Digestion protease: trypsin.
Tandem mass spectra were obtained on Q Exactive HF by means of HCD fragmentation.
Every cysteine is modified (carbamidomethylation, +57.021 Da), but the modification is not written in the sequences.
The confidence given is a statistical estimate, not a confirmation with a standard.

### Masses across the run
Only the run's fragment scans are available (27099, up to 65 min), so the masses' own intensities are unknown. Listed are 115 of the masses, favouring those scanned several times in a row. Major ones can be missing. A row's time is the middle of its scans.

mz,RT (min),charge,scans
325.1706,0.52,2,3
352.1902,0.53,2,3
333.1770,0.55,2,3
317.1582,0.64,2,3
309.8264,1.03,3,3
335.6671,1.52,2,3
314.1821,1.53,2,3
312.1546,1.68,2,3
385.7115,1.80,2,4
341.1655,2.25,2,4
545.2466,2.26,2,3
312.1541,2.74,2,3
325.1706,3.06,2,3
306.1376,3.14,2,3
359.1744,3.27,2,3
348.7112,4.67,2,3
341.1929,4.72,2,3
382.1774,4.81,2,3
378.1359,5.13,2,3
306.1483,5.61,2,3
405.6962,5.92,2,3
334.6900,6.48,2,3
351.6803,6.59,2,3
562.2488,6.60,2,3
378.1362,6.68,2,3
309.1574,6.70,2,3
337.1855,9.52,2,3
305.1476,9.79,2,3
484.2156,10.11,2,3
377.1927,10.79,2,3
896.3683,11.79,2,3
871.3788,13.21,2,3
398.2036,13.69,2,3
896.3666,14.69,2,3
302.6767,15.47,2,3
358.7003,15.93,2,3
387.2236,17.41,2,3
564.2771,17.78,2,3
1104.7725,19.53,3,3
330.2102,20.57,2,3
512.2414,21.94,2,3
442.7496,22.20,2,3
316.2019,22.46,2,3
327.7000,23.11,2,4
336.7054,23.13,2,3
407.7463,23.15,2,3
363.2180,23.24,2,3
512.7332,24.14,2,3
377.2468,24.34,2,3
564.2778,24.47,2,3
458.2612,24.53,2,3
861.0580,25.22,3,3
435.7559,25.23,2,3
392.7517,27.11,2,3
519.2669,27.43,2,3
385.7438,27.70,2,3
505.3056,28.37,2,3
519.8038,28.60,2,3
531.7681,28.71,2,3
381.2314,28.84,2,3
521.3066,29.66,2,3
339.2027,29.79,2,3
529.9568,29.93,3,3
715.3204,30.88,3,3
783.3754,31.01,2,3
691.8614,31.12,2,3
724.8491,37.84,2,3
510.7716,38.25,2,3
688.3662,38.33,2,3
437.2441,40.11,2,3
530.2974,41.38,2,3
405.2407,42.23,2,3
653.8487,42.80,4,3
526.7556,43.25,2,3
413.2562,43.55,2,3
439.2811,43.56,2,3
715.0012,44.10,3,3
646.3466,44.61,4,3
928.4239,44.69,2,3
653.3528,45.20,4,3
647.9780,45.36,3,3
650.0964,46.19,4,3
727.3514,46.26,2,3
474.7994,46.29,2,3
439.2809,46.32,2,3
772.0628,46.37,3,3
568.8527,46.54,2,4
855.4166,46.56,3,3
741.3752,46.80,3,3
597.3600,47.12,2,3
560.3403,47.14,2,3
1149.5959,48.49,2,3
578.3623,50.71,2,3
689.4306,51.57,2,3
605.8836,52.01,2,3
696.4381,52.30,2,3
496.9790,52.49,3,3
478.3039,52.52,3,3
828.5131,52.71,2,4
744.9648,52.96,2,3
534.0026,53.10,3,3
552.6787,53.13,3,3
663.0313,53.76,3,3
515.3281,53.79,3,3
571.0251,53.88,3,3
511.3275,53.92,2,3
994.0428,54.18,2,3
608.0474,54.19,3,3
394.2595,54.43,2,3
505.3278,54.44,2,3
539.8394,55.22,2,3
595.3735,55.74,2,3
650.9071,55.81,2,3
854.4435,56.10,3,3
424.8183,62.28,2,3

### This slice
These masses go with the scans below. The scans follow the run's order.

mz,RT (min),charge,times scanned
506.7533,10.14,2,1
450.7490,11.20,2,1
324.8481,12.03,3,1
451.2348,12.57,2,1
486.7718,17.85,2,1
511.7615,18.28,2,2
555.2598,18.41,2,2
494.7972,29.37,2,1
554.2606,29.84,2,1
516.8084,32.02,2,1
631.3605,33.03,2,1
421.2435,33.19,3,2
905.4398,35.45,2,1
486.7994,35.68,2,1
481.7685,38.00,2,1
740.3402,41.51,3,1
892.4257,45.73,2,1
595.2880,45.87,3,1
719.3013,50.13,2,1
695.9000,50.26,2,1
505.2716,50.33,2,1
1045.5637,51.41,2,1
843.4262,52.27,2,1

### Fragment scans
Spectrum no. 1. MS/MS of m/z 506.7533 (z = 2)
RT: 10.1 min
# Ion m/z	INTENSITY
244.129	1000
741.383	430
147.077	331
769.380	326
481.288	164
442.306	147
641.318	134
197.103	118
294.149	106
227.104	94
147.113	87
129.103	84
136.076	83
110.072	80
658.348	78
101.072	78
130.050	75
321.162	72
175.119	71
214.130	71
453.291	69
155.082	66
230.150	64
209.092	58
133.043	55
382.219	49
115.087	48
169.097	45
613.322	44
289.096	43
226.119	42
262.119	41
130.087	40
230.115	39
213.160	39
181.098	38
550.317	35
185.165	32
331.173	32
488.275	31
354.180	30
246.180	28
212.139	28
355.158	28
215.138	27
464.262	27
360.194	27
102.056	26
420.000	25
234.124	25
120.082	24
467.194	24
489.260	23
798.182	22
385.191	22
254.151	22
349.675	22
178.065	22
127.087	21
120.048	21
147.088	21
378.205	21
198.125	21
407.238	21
Ions assigned:
| m/z | ion |
|---|---|
| 147.077 | y1 +Q |
| 244.129 | y2 +P |
| 214.130 | b2 +GR |
| 382.219 | b4 +PA |
| 481.288 | b5 +V |
| 641.318 | b6 +C |
| 321.162 | b6 2+ |
| 769.380 | b7 +Q |
| 385.191 | b7 2+ |
| 130.050 | y1-NH3 |
| 226.119 | y2-H2O |
| 227.104 | y2-NH3 |
| 355.158 | y3-NH3 |
| 197.103 | b2-NH3 |
| 464.262 | b5-NH3 |
| 453.291 | a5 |
| 613.322 | a6 |
| 741.383 | a7 |
| 169.097 | int(PA) |
| 289.096 | int(CQ) |
| 101.072 | immonium Q |
| 133.043 | immonium C(cam) |
Match: GRPAVCQPQ, high

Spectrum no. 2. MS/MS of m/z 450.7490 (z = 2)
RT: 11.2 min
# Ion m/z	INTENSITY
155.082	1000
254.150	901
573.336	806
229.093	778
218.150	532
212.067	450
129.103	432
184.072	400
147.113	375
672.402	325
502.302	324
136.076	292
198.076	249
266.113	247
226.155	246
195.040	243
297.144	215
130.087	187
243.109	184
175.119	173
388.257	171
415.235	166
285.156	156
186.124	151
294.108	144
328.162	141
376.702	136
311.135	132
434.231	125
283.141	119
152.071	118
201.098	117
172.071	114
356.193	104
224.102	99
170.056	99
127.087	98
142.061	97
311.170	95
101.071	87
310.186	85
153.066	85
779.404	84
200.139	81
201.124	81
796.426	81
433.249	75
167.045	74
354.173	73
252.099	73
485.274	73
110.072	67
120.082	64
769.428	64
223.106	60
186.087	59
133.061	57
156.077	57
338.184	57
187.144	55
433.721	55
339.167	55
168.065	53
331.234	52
Ions assigned:
| m/z | ion |
|---|---|
| 147.113 | y1 +K |
| 218.150 | y2 +A |
| 331.234 | y3 +I |
| 388.257 | y4 +G |
| 502.302 | y5 +N |
| 573.336 | y6 +A |
| 672.402 | y7 +V |
| 229.093 | b2 +NN |
| 328.162 | b3 +V |
| 129.103 | y1-H2O |
| 130.087 | y1-NH3 |
| 200.139 | y2-H2O |
| 201.124 | y2-NH3 |
| 485.274 | y5-NH3 |
| 769.428 | y8-NH3 |
| 212.067 | b2-NH3 |
| 311.135 | b3-NH3 |
| 201.098 | a2 |
| 243.109 | int(ANG) |
| 285.156 | int(NVA) |
| 356.193 | int(ANGI) |
Match: NNVANGIAK, high

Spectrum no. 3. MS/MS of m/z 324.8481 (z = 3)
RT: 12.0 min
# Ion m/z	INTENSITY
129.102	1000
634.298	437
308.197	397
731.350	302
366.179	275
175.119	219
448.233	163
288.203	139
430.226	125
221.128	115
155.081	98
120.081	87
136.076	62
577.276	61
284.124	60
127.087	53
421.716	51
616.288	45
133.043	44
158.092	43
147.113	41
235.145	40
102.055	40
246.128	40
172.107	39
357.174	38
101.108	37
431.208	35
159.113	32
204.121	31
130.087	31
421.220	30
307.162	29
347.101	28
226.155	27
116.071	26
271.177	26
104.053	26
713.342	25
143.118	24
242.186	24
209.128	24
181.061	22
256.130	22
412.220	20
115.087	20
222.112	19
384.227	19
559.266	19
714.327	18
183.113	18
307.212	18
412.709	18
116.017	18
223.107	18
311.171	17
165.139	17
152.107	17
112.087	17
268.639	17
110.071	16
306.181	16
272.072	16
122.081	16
Ions assigned:
| m/z | ion |
|---|---|
| 175.119 | y1 +R |
| 288.203 | y2 +L |
| 448.233 | y3 +C |
| 577.276 | y4 +E |
| 634.298 | y5 +G |
| 731.350 | y6 +P |
| 366.179 | y6 2+ |
| 430.226 | y7 2+ +K |
| 242.186 | b2 +LK |
| 158.092 | y1-NH3 |
| 271.177 | y2-NH3 |
| 431.208 | y3-NH3 |
| 559.266 | y4-H2O |
| 616.288 | y5-H2O |
| 713.342 | y6-H2O |
| 714.327 | y6-NH3 |
| 357.174 | y6-H2O 2+ |
| 421.220 | y7-H2O 2+ |
| 421.716 | y7-NH3 2+ |
| 127.087 | int(PG-CO) |
| 155.081 | int(PG) |
| 226.155 | int(KP) |
| 284.124 | int(PGE) |
| 347.101 | int(GEC) |
| 412.220 | int(KPGE) |
| 101.108 | immonium K |
| 102.055 | immonium E |
| 112.087 | immonium R-NH3 |
| 133.043 | immonium C(cam) |
Match: LKPGECLR, high

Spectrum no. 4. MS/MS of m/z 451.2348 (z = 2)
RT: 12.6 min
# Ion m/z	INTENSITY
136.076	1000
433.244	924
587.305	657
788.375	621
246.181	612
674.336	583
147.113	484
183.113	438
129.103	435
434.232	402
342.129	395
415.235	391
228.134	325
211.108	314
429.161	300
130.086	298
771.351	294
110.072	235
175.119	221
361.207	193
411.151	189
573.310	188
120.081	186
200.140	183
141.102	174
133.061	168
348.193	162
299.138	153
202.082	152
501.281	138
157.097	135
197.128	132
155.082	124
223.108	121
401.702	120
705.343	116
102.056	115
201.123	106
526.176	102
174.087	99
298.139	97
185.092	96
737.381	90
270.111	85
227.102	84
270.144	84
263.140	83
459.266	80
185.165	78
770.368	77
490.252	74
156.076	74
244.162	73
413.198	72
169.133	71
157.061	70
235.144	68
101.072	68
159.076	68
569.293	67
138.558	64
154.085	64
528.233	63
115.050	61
Ions assigned:
| m/z | ion |
|---|---|
| 147.113 | y1 +K |
| 246.181 | y2 +V |
| 361.207 | y3 +D |
| 490.252 | y4 +E |
| 587.305 | y5 +P |
| 674.336 | y6 +S |
| 788.375 | y7 +N |
| 228.134 | b2 +IN |
| 129.103 | y1-H2O |
| 130.086 | y1-NH3 |
| 569.293 | y5-H2O |
| 770.368 | y7-H2O |
| 771.351 | y7-NH3 |
| 211.108 | b2-NH3 |
| 298.139 | b3-NH3 |
| 200.140 | a2 |
| 342.129 | int(PED) |
| 429.161 | int(SPED) |
| 102.056 | immonium E |
Match: INSPEDVK, high

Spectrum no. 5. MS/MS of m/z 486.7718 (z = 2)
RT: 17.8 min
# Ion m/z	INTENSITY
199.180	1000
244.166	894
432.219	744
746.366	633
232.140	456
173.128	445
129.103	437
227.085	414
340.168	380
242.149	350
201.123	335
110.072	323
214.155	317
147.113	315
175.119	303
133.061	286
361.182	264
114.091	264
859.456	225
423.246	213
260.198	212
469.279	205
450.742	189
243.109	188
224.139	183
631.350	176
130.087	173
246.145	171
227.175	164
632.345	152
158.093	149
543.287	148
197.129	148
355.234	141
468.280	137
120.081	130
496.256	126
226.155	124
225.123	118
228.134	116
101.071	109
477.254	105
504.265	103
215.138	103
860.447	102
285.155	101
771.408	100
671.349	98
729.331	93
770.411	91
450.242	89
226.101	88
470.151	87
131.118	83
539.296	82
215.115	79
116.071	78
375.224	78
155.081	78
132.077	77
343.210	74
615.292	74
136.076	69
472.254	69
Ions assigned:
| m/z | ion |
|---|---|
| 147.113 | y1 +K |
| 260.198 | y2 +L |
| 375.224 | y3 +D |
| 504.265 | y4 +E |
| 746.366 | y6 +NQ |
| 859.456 | y7 +I |
| 227.175 | b2 +II |
| 469.279 | b4 +NQ |
| 129.103 | y1-H2O |
| 130.087 | y1-NH3 |
| 615.292 | y5-NH3 |
| 729.331 | y6-NH3 |
| 199.180 | a2 |
| 101.071 | immonium Q |
Match: IINQEDLK, high

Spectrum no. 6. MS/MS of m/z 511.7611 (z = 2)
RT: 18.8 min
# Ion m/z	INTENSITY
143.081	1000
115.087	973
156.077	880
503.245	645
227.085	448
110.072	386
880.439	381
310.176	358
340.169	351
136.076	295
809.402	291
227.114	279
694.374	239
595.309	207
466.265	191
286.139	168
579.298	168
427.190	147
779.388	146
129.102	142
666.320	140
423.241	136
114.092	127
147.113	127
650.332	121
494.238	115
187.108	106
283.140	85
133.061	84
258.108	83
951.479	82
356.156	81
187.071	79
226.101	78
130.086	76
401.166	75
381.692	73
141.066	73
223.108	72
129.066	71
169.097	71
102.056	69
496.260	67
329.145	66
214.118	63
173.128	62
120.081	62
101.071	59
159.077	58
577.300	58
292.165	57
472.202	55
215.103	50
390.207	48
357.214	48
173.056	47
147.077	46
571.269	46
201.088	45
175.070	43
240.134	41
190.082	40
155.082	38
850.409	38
Ions assigned:
| m/z | ion |
|---|---|
| 147.113 | y1 +K |
| 310.176 | y2 +Y |
| 466.265 | y4 +GV |
| 595.309 | y5 +E |
| 694.374 | y6 +V |
| 809.402 | y7 +D |
| 880.439 | y8 +A |
| 951.479 | y9 +A |
| 143.081 | b2 +AA |
| 214.118 | b3 +A |
| 329.145 | b4 +D |
| 129.102 | y1-H2O |
| 130.086 | y1-NH3 |
| 292.165 | y2-H2O |
| 577.300 | y5-H2O |
| 115.087 | a2 |
| 503.245 | precursor-NH3 2+ |
| 159.077 | int(AD-CO) |
| 187.071 | int(AD) |
| 187.108 | int(DV-CO) |
| 215.103 | int(DV) |
| 258.108 | int(AAD) |
| 286.139 | int(ADV) |
| 401.166 | int(DVEG) |
| 102.056 | immonium E |
| 136.076 | immonium Y |
Match: AAADVEGVYK, high

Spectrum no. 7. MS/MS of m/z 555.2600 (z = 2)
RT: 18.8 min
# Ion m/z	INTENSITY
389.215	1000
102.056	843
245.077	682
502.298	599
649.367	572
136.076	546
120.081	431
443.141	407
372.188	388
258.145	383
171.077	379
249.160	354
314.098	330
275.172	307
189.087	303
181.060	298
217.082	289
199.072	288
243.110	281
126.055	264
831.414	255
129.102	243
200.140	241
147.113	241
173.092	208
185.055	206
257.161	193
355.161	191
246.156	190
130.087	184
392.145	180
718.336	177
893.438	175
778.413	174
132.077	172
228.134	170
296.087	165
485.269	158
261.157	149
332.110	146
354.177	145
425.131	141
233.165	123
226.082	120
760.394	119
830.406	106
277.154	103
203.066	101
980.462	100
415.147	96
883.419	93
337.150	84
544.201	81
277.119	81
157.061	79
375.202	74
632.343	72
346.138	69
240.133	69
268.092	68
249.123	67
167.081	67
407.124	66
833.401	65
Ions assigned:
| m/z | ion |
|---|---|
| 147.113 | y1 +K |
| 275.172 | y2 +Q |
| 389.215 | y3 +N |
| 502.298 | y4 +I |
| 649.367 | y5 +F |
| 778.413 | y6 +E |
| 893.438 | y7 +D |
| 980.462 | y8 +S |
| 217.082 | b2 +ES |
| 332.110 | b3 +D |
| 129.102 | y1-H2O |
| 130.087 | y1-NH3 |
| 257.161 | y2-H2O |
| 258.145 | y2-NH3 |
| 372.188 | y3-NH3 |
| 485.269 | y4-NH3 |
| 632.343 | y5-NH3 |
| 760.394 | y6-H2O |
| 199.072 | b2-H2O |
| 314.098 | b3-H2O |
| 443.141 | b4-H2O |
| 102.056 | a1 |
| 189.087 | a2 |
| 185.055 | int(SD-H2O) |
| 200.140 | int(IN-CO) |
| 203.066 | int(SD) |
| 228.134 | int(IN) |
| 243.110 | int(NQ) |
| 245.077 | int(DE) |
| 249.123 | int(EF-CO) |
| 277.119 | int(EF) |
| 375.202 | int(FIN) |
| 392.145 | int(DEF) |
| 120.081 | immonium F |
Match: ESDEFINQK, high

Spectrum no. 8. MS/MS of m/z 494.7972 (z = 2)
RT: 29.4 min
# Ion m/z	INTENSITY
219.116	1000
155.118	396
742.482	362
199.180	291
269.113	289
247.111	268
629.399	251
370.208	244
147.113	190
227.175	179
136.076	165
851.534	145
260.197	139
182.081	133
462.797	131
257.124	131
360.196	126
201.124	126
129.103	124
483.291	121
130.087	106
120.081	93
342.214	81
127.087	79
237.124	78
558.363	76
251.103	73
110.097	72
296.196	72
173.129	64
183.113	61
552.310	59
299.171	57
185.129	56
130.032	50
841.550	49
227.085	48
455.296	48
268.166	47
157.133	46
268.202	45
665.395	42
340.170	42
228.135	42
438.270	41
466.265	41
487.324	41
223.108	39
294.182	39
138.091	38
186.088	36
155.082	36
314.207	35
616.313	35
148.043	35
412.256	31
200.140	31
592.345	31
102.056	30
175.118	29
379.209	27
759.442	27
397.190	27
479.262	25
Ions assigned:
| m/z | ion |
|---|---|
| 147.113 | y1 +K |
| 260.197 | y2 +I |
| 487.324 | y4 +NI |
| 558.363 | y5 +A |
| 629.399 | y6 +A |
| 742.482 | y7 +I |
| 841.550 | y8 +V |
| 247.111 | b2 +M(+15.99)V |
| 360.196 | b3 +I |
| 616.313 | b6 +AAN |
| 129.103 | y1-H2O |
| 130.087 | y1-NH3 |
| 183.113 | b2-CH4SO |
| 296.196 | b3-CH4SO |
| 438.270 | b5-CH4SO |
| 665.395 | b7-CH4SO |
| 219.116 | a2 |
| 462.797 | precursor-CH4SO 2+ |
| 257.124 | int(AAN) |
| 299.171 | int(ANI) |
| 370.208 | int(IAAN) |
| 412.256 | int(ANII) |
Match: M(+15.99)VIAANIIK, high

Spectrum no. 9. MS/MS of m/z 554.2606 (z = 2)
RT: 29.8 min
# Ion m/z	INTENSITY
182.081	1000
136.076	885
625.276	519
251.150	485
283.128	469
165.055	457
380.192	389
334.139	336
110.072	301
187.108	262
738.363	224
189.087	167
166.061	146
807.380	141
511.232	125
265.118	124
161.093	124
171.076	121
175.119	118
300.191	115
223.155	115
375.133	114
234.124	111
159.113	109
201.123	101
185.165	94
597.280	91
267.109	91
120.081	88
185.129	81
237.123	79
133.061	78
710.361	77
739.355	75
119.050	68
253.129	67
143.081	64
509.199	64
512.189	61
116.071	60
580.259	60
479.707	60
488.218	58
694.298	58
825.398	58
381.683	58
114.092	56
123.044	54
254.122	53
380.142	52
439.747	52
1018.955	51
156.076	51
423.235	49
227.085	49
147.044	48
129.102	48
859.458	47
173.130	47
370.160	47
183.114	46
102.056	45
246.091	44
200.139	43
Ions assigned:
| m/z | ion |
|---|---|
| 182.081 | y1 +Y |
| 283.128 | y2 +T |
| 370.160 | y3 +S |
| 597.280 | y5 +NI |
| 251.150 | b2 +LH |
| 380.192 | b3 +E |
| 511.232 | b4 +M |
| 625.276 | b5 +N |
| 738.363 | b6 +I |
| 825.398 | b7 +S |
| 265.118 | y2-H2O |
| 580.259 | y5-NH3 |
| 807.380 | b7-H2O |
| 223.155 | a2 |
| 710.361 | a6 |
| 161.093 | int(ST-CO) |
| 171.076 | int(ST-H2O) |
| 173.130 | int(IS-CO) |
| 183.114 | int(IS-H2O) |
| 189.087 | int(ST) |
| 201.123 | int(IS) |
| 246.091 | int(MN) |
| 267.109 | int(HE) |
| 375.133 | int(EMN) |
| 488.218 | int(EMNI) |
| 512.189 | int(HEMN) |
| 102.056 | immonium E |
| 110.072 | immonium H |
| 136.076 | immonium Y |
Match: LHEMNISTY, high

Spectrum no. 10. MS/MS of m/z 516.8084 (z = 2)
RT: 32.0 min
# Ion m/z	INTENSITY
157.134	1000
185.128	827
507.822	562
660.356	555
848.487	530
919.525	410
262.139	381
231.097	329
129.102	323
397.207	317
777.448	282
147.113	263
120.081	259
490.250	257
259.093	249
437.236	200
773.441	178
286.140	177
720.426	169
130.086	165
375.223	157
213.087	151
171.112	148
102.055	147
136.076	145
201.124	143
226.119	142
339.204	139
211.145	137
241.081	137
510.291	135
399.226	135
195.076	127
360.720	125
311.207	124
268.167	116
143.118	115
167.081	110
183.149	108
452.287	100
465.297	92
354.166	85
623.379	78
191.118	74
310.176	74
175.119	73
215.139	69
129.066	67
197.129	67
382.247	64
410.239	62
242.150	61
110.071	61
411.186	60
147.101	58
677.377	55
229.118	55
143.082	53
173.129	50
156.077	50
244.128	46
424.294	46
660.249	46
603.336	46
Ions assigned:
| m/z | ion |
|---|---|
| 147.113 | y1 +K |
| 310.176 | y2 +Y |
| 397.207 | y3 +S |
| 510.291 | y4 +I |
| 623.379 | y5 +L |
| 720.426 | y6 +P |
| 360.720 | y6 2+ |
| 777.448 | y7 +G |
| 848.487 | y8 +A |
| 919.525 | y9 +A |
| 185.128 | b2 +IA |
| 410.239 | b5 +AGP |
| 129.102 | y1-H2O |
| 130.086 | y1-NH3 |
| 157.134 | a2 |
| 382.247 | a5 |
| 226.119 | int(AGP) |
| 268.167 | int(GPL) |
| 339.204 | int(AGPL) |
| 136.076 | immonium Y |
Match: IAAGPLISYK, high

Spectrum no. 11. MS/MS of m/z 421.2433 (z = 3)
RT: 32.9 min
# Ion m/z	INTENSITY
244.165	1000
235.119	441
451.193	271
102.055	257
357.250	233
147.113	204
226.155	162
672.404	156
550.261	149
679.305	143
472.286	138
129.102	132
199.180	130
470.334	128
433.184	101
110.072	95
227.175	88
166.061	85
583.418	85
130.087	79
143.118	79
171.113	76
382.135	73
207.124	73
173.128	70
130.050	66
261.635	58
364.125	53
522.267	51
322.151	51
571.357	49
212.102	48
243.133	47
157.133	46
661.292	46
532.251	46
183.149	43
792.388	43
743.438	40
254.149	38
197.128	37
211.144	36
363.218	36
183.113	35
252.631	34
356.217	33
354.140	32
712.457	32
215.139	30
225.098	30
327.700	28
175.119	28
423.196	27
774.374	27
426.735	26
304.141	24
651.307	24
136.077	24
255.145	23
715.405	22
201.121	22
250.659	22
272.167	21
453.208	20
Ions assigned:
| m/z | ion |
|---|---|
| 147.113 | y1 +K |
| 244.165 | y2 +P |
| 357.250 | y3 +L |
| 470.334 | y4 +I |
| 583.418 | y5 +L |
| 712.457 | y6 +E |
| 235.119 | b2 +PH |
| 322.151 | b3 +S |
| 451.193 | b4 +E |
| 550.261 | b5 +V |
| 679.305 | b6 +E |
| 792.388 | b7 +L |
| 129.102 | y1-H2O |
| 130.087 | y1-NH3 |
| 226.155 | y2-H2O |
| 304.141 | b3-H2O |
| 433.184 | b4-H2O |
| 532.251 | b5-H2O |
| 661.292 | b6-H2O |
| 774.374 | b7-H2O |
| 207.124 | a2 |
| 423.196 | a4 |
| 522.267 | a5 |
| 651.307 | a6 |
| 183.149 | int(LP-CO) |
| 199.180 | int(LI-CO) |
| 211.144 | int(LP) |
| 215.139 | int(EL-CO) |
| 225.098 | int(HS) |
| 227.175 | int(LI) |
| 243.133 | int(EL) |
| 354.140 | int(HSE) |
| 356.217 | int(ELI) |
| 453.208 | int(HSEV) |
| 102.055 | immonium E |
| 110.072 | immonium H |
Match: PHSEVELILPK, high

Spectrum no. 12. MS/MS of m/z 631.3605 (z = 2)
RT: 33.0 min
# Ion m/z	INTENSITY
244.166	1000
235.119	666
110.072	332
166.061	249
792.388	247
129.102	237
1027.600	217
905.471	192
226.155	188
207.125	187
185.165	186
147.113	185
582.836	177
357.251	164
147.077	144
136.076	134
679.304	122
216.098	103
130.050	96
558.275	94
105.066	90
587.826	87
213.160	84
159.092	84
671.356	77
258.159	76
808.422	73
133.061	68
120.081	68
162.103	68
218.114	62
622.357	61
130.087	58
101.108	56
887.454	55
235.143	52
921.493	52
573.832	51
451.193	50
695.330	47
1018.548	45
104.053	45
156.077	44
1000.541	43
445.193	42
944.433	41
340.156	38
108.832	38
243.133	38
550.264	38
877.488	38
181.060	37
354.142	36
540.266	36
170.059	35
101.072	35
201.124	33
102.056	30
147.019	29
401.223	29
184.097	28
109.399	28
Same neutral mass as scan 11, at another charge and at about the same time. Shared peaks include that scan's b2, b4, b5, b6, b7, y1, y2 and y3.
Ions assigned:
| m/z | ion |
|---|---|
| 147.113 | y1 +K |
| 244.166 | y2 +P |
| 357.251 | y3 +L |
| 1027.600 | y9 |
| 582.836 | y10 2+ +H |
| 235.119 | b2 +PH |
| 451.193 | b4 +SE |
| 550.264 | b5 +V |
| 679.304 | b6 +E |
| 340.156 | b6 2+ |
| 792.388 | b7 +L |
| 905.471 | b8 +I |
| 1018.548 | b9 +L |
| 129.102 | y1-H2O |
| 130.087 | y1-NH3 |
| 226.155 | y2-H2O |
| 573.832 | y10-H2O 2+ |
| 887.454 | b8-H2O |
| 1000.541 | b9-H2O |
| 207.125 | a2 |
| 622.357 | precursor-H2O 2+ |
| 243.133 | int(EL) |
| 354.142 | int(HSE) |
| 445.193 | int(SEVE) |
| 101.108 | immonium K |
| 102.056 | immonium E |
| 110.072 | immonium H |
Match: PHSEVELILPK, high

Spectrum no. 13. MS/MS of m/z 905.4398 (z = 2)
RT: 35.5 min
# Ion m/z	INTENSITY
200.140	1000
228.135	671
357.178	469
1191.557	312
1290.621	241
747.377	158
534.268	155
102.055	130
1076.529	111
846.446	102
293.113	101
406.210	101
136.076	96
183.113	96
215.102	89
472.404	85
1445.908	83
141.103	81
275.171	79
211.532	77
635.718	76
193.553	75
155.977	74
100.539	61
Ions assigned:
| m/z | ion |
|---|---|
| 275.171 | y2 +QK |
| 406.210 | y3 +M |
| 534.268 | y4 +Q |
| 747.377 | y6 +NV |
| 846.446 | y7 +V |
| 1076.529 | y9 +TE |
| 1191.557 | y10 +D |
| 1290.621 | y11 +V |
| 228.135 | b2 +NI |
| 357.178 | b3 +E |
| 200.140 | a2 |
| 215.102 | int(VD) |
| 293.113 | int(EY) |
| 102.055 | immonium E |
| 136.076 | immonium Y |
Match: NIEYVDTEVNVQMQK, high

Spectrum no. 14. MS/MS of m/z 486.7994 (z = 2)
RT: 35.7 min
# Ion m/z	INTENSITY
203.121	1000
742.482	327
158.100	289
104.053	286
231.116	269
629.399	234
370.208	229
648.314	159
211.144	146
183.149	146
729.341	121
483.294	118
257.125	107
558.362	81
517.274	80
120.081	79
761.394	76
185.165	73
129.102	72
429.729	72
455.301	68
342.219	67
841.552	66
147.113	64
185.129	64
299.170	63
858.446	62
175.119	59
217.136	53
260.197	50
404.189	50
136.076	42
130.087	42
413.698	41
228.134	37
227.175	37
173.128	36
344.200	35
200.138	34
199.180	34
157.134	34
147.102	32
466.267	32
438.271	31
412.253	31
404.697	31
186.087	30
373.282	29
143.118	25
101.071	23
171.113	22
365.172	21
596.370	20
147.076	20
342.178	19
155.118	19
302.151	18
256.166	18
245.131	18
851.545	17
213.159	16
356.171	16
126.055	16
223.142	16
Compared with scan 8, this peptide measures about 16.00 Da lighter. Shared peaks include that scan's y1, y2, y5, y6, y7 and y8. Shifted by that mass: scan 8's b2 to 231.116, b3 to 344.200.
Ions assigned:
| m/z | ion |
|---|---|
| 147.113 | y1 +K |
| 260.197 | y2 +I |
| 373.282 | y3 +I |
| 558.362 | y5 +AN |
| 629.399 | y6 +A |
| 742.482 | y7 +I |
| 841.552 | y8 +V |
| 231.116 | b2 +MV |
| 344.200 | b3 +I |
| 129.102 | y1-H2O |
| 130.087 | y1-NH3 |
| 203.121 | a2 |
| 157.134 | int(IA-CO) |
| 185.129 | int(IA) |
| 185.165 | int(VI-CO) |
| 186.087 | int(AN) |
| 199.180 | int(II-CO) |
| 200.138 | int(NI-CO) |
| 213.159 | int(VI) |
| 227.175 | int(II) |
| 228.134 | int(NI) |
| 256.166 | int(IAA) |
| 257.125 | int(AAN) |
| 299.170 | int(ANI) |
| 370.208 | int(IAAN) |
| 412.253 | int(ANII) |
| 104.053 | immonium M |
Match: MVIAANIIK, high

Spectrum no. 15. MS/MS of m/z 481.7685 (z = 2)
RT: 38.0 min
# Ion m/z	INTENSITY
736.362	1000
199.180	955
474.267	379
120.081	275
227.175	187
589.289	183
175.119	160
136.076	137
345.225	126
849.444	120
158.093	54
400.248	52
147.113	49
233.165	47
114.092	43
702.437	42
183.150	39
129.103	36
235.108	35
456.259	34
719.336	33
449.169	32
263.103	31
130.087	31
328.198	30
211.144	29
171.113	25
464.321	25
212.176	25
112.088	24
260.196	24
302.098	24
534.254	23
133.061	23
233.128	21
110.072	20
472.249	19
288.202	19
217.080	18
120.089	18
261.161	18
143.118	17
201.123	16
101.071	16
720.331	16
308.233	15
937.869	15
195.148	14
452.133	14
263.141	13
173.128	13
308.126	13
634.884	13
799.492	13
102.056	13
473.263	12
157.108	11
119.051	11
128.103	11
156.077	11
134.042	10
Ions assigned:
| m/z | ion |
|---|---|
| 175.119 | y1 +R |
| 288.202 | y2 +I |
| 345.225 | y3 +G |
| 474.267 | y4 +E |
| 589.289 | y5 +D |
| 736.362 | y6 +F |
| 849.444 | y7 +I |
| 227.175 | b2 +LI |
| 157.108 | y1-H2O |
| 158.093 | y1-NH3 |
| 328.198 | y3-NH3 |
| 456.259 | y4-H2O |
| 719.336 | y6-NH3 |
| 199.180 | a2 |
| 143.118 | int(GI-CO) |
| 171.113 | int(GI) |
| 233.165 | int(IF-CO) |
| 235.108 | int(FD-CO) |
| 261.161 | int(IF) |
| 263.103 | int(FD) |
| 302.098 | int(DEG) |
| 449.169 | int(FDEG) |
| 102.056 | immonium E |
| 112.088 | immonium R-NH3 |
| 120.081 | immonium F |
Match: LIFDEGIR, high

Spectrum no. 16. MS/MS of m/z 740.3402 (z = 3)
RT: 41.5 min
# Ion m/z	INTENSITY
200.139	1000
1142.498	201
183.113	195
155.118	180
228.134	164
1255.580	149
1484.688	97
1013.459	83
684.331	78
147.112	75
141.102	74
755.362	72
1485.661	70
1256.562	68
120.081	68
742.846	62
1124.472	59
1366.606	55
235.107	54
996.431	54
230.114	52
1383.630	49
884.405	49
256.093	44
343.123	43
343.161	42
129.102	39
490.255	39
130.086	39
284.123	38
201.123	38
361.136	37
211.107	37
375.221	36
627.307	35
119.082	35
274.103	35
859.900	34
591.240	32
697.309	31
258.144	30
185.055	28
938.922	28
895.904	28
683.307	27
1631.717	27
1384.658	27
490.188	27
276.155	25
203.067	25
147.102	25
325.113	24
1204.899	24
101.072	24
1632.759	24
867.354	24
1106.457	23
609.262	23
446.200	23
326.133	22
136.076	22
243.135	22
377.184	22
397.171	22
Ions assigned:
| m/z | ion |
|---|---|
| 147.112 | y1 +K |
| 276.155 | y2 +E |
| 375.221 | y3 +V |
| 490.255 | y4 +D |
| 627.307 | y5 +H |
| 684.331 | y6 +G |
| 755.362 | y7 +A |
| 884.405 | y8 +E |
| 1013.459 | y9 +E |
| 1142.498 | y10 +E |
| 1255.580 | y11 +I |
| 1383.630 | y12 +Q |
| 1484.688 | y13 +T |
| 742.846 | y13 2+ |
| 859.900 | y15 2+ +SF |
| 938.922 | y17 2+ +SA |
| 996.431 | y18 2+ +D |
| 228.134 | b2 +NI |
| 343.161 | b3 +D |
| 129.102 | y1-H2O |
| 130.086 | y1-NH3 |
| 258.144 | y2-H2O |
| 1124.472 | y10-H2O |
| 1366.606 | y12-NH3 |
| 683.307 | y12-H2O 2+ |
| 211.107 | b2-NH3 |
| 326.133 | b3-NH3 |
| 200.139 | a2 |
| 185.055 | int(DS-H2O) |
| 203.067 | int(DS) |
| 230.114 | int(TQ) |
| 235.107 | int(SF) |
| 243.135 | int(IE) |
| 256.093 | int(DSA-H2O) |
| 274.103 | int(DSA) |
| 361.136 | int(DSAS) |
| 377.184 | int(FTQ) |
| 101.072 | immonium Q |
| 120.081 | immonium F |
Match: NIDSASFTQIEEEAGHDVEK, high

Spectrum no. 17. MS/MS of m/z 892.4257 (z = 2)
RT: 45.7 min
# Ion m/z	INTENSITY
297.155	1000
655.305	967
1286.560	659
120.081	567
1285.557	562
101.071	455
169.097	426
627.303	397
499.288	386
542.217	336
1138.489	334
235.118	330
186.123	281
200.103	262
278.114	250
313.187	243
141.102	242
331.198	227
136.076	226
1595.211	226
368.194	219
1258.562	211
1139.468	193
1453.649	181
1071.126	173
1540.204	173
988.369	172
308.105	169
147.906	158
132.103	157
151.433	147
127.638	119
Ions assigned:
| m/z | ion |
|---|---|
| 132.103 | y1 +L |
| 331.198 | y3 +QA |
| 499.288 | y5 +PA |
| 308.105 | b2 +FC |
| 542.217 | b4 +PH |
| 655.305 | b5 +I |
| 1138.489 | b9 |
| 1285.557 | b10 +F |
| 1453.649 | b12 +PA |
| 313.187 | y3-H2O |
| 627.303 | a5 |
| 297.155 | int(PAQ) |
| 368.194 | int(PAQA) |
| 101.071 | immonium Q |
| 120.081 | immonium F |
| 1286.560 | b10 isotope |
Match: FCPHIPQEEFPAQAL, high

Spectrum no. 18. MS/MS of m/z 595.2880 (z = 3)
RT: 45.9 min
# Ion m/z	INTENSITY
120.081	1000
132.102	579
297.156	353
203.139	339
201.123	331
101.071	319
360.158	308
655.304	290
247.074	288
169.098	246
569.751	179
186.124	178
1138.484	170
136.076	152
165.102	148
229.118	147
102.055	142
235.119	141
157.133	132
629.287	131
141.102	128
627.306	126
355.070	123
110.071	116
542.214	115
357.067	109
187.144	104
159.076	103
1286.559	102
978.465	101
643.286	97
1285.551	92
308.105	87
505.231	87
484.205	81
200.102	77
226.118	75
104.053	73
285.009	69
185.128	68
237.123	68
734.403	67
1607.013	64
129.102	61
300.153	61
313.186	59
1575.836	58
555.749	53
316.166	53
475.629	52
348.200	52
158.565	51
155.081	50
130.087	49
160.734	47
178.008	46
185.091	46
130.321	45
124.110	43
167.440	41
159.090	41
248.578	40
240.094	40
The same neutral mass as scan 17, at another charge and at about the same time. Recurring here: that scan's b2, b4, b5, b9, b10 and y1.
Ions assigned:
| m/z | ion |
|---|---|
| 132.102 | y1 +L |
| 203.139 | y2 +A |
| 308.105 | b2 +FC |
| 542.214 | b4 +PH |
| 655.304 | b5 +I |
| 505.231 | b8 2+ +PQE |
| 1138.484 | b9 +E |
| 569.751 | b9 2+ |
| 1285.551 | b10 +F |
| 643.286 | b10 2+ |
| 185.128 | y2-H2O |
| 313.186 | y3-H2O |
| 627.306 | a5 |
| 297.156 | int(PAQ) |
| 316.166 | int(FPA) |
| 348.200 | int(PHI) |
| 484.205 | int(PQEE) |
| 101.071 | immonium Q |
| 102.055 | immonium E |
| 110.071 | immonium H |
| 120.081 | immonium F |
| 1286.559 | b10 isotope |
Match: FCPHIPQEEFPAQAL, high

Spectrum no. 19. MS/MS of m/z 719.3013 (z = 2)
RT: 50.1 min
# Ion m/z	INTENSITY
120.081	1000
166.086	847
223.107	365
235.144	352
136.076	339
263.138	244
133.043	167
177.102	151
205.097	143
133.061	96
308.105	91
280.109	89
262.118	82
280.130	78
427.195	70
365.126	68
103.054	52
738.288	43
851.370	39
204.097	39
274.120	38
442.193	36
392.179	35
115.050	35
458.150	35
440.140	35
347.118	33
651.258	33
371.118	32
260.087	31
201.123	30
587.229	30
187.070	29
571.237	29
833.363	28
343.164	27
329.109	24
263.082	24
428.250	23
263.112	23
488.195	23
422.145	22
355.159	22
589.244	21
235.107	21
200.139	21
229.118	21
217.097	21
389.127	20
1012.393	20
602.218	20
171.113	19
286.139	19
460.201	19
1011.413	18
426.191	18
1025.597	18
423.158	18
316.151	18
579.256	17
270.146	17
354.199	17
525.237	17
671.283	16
Ions assigned:
| m/z | ion |
|---|---|
| 166.086 | y1 +F |
| 223.107 | y2 +G |
| 280.130 | y3 +G |
| 427.195 | y4 +F |
| 587.229 | y5 +C |
| 263.138 | b2 +YV |
| 392.179 | b3 +E |
| 651.258 | b6 +SGD |
| 738.288 | b7 +S |
| 851.370 | b8 +L |
| 1011.413 | b9 +C |
| 205.097 | y2-H2O |
| 262.118 | y3-H2O |
| 833.363 | b8-H2O |
| 235.144 | a2 |
| 115.050 | int(GG) |
| 201.123 | int(SL) |
| 229.118 | int(VE) |
| 260.087 | int(SGD) |
| 274.120 | int(LC) |
| 280.109 | int(CF-CO) |
| 308.105 | int(CF) |
| 316.151 | int(VES) |
| 347.118 | int(SGDS) |
| 365.126 | int(CFG) |
| 389.127 | int(ESGD) |
| 422.145 | int(CFGG) |
| 120.081 | immonium F |
| 133.043 | immonium C(cam) |
| 136.076 | immonium Y |
Match: YVESGDSLCFGGF, high

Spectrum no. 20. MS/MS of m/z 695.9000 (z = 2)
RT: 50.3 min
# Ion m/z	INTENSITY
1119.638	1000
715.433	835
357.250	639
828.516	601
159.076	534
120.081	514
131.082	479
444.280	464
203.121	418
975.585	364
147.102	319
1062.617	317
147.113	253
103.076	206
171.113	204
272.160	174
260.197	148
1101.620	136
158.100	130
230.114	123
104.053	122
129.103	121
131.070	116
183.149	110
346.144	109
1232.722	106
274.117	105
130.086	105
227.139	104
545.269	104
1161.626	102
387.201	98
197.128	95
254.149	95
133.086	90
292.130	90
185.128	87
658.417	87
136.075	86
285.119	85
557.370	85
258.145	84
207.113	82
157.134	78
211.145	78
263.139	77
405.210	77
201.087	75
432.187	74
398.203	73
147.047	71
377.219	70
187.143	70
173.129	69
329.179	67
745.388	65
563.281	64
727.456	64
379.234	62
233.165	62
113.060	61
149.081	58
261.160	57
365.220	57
Ions assigned:
| m/z | ion |
|---|---|
| 147.113 | y1 +K |
| 260.197 | y2 +L |
| 357.250 | y3 +P |
| 444.280 | y4 +S |
| 557.370 | y5 +L |
| 658.417 | y6 +T |
| 715.433 | y7 +G |
| 828.516 | y8 +L |
| 975.585 | y9 +F |
| 1062.617 | y10 +S |
| 1119.638 | y11 +G |
| 1232.722 | y12 +I |
| 159.076 | b2 +SA |
| 272.160 | b3 +I |
| 329.179 | b4 +G |
| 563.281 | b6 +SF |
| 129.103 | y1-H2O |
| 130.086 | y1-NH3 |
| 1101.620 | y11-H2O |
| 254.149 | b3-H2O |
| 398.203 | b5-H2O |
| 545.269 | b6-H2O |
| 131.082 | a2 |
| 157.134 | int(AI-CO) |
| 171.113 | int(IG) |
| 183.149 | int(PL-CO) |
| 185.128 | int(AI) |
| 211.145 | int(PL) |
| 233.165 | int(FL-CO) |
| 258.145 | int(IGS) |
| 261.160 | int(FL) |
| 274.117 | int(GSF-H2O) |
| 292.130 | int(GSF) |
| 405.210 | int(IGSF) |
| 120.081 | immonium F |
Match: SAIGSFLGTLSPLK, high

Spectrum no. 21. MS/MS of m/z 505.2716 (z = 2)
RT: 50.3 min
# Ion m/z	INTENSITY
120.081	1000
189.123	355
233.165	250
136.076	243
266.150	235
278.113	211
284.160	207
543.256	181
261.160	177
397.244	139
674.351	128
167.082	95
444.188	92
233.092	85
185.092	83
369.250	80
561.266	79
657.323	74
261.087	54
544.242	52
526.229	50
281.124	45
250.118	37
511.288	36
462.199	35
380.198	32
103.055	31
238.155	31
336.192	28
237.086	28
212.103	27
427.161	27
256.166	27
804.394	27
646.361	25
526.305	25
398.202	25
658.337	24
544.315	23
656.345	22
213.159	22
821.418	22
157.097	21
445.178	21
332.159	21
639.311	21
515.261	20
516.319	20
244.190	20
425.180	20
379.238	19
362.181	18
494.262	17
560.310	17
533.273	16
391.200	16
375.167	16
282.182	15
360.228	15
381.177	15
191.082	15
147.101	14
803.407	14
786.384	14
Ions assigned:
| m/z | ion |
|---|---|
| 189.123 | y2 +LG |
| 336.192 | y3 +F |
| 278.113 | b2 +YN |
| 375.167 | b3 +P |
| 462.199 | b4 +S |
| 561.266 | b5 +V |
| 674.351 | b6 +I |
| 821.418 | b7 +F |
| 261.087 | b2-NH3 |
| 444.188 | b4-H2O |
| 543.256 | b5-H2O |
| 544.242 | b5-NH3 |
| 656.345 | b6-H2O |
| 657.323 | b6-NH3 |
| 803.407 | b7-H2O |
| 804.394 | b7-NH3 |
| 250.118 | a2 |
| 533.273 | a5 |
| 157.097 | int(PS-CO) |
| 167.082 | int(PS-H2O) |
| 185.092 | int(PS) |
| 212.103 | int(NP) |
| 213.159 | int(VI) |
| 233.165 | int(IF-CO) |
| 261.160 | int(IF) |
| 266.150 | int(PSV-H2O) |
| 284.160 | int(PSV) |
| 360.228 | int(VIF) |
| 397.244 | int(PSVI) |
| 398.202 | int(NPSV) |
| 544.315 | int(PSVIF) |
| 120.081 | immonium F |
| 136.076 | immonium Y |
Match: YNPSVIFLG, high

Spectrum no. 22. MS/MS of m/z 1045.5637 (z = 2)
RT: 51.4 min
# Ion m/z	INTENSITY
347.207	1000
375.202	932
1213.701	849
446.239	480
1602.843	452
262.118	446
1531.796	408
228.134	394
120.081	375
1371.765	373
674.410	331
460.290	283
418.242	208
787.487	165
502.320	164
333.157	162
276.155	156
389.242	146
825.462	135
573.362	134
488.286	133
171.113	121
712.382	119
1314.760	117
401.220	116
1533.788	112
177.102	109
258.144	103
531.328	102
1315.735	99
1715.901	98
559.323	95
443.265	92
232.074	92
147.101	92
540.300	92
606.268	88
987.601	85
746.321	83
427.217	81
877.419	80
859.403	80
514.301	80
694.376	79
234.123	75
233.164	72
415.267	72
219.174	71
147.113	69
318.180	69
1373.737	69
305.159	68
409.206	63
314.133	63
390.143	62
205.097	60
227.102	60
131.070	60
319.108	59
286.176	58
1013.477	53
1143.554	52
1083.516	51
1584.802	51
Ions assigned:
| m/z | ion |
|---|---|
| 147.113 | y1 +K |
| 276.155 | y2 +E |
| 389.242 | y3 +I |
| 502.320 | y4 +L |
| 573.362 | y5 +A |
| 674.410 | y6 +T |
| 787.487 | y7 +I |
| 987.601 | y9 +SI |
| 1213.701 | y11 +PE |
| 1314.760 | y12 +T |
| 1371.765 | y13 +G |
| 1531.796 | y14 +C |
| 1602.843 | y15 +A |
| 1715.901 | y16 +I |
| 171.113 | b2 +IG |
| 228.134 | b3 +G |
| 375.202 | b4 +F |
| 488.286 | b5 +I |
| 559.323 | b6 +A |
| 877.419 | b9 +CGT |
| 258.144 | y2-H2O |
| 1584.802 | y15-H2O |
| 859.403 | b9-H2O |
| 347.207 | a4 |
| 460.290 | a5 |
| 531.328 | a6 |
| 177.102 | int(GF-CO) |
| 205.097 | int(GF) |
| 227.102 | int(PE) |
| 232.074 | int(AC) |
| 262.118 | int(GGF) |
| 286.176 | int(ITA) |
| 314.133 | int(PES) |
| 318.180 | int(GFI) |
| 319.108 | int(CGT) |
| 390.143 | int(ACGT) |
| 427.217 | int(PESI) |
| 540.300 | int(PESII) |
| 120.081 | immonium F |
Match: IGGFIACGTPESIITALIEK, high

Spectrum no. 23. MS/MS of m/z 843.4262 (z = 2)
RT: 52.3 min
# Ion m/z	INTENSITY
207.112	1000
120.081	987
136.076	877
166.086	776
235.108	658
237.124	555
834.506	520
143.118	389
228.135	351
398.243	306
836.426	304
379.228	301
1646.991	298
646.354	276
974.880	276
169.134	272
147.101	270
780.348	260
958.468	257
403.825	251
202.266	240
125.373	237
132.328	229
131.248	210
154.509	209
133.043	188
Ions assigned: no assignments
Match: unassigned

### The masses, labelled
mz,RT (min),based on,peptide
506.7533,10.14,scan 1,GRPAVCQPQ
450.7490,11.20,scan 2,NNVANGIAK
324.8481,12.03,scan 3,LKPGECLR
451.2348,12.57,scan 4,INSPEDVK
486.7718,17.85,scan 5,IINQEDLK
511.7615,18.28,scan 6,AAADVEGVYK
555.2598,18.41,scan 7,ESDEFINQK
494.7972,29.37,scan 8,M(+15.99)VIAANIIK
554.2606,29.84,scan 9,LHEMNISTY
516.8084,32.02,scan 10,IAAGPLISYK
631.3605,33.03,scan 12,PHSEVELILPK
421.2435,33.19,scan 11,PHSEVELILPK
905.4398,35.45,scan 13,NIEYVDTEVNVQMQK
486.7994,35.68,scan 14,MVIAANIIK
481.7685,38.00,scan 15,LIFDEGIR
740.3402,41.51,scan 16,NIDSASFTQIEEEAGHDVEK
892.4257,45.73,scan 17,FCPHIPQEEFPAQAL
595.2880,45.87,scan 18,FCPHIPQEEFPAQAL
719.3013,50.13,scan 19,YVESGDSLCFGGF
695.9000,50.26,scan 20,SAIGSFLGTLSPLK
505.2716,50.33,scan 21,YNPSVIFLG
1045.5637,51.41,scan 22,IGGFIACGTPESIITALIEK
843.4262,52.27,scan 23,unknown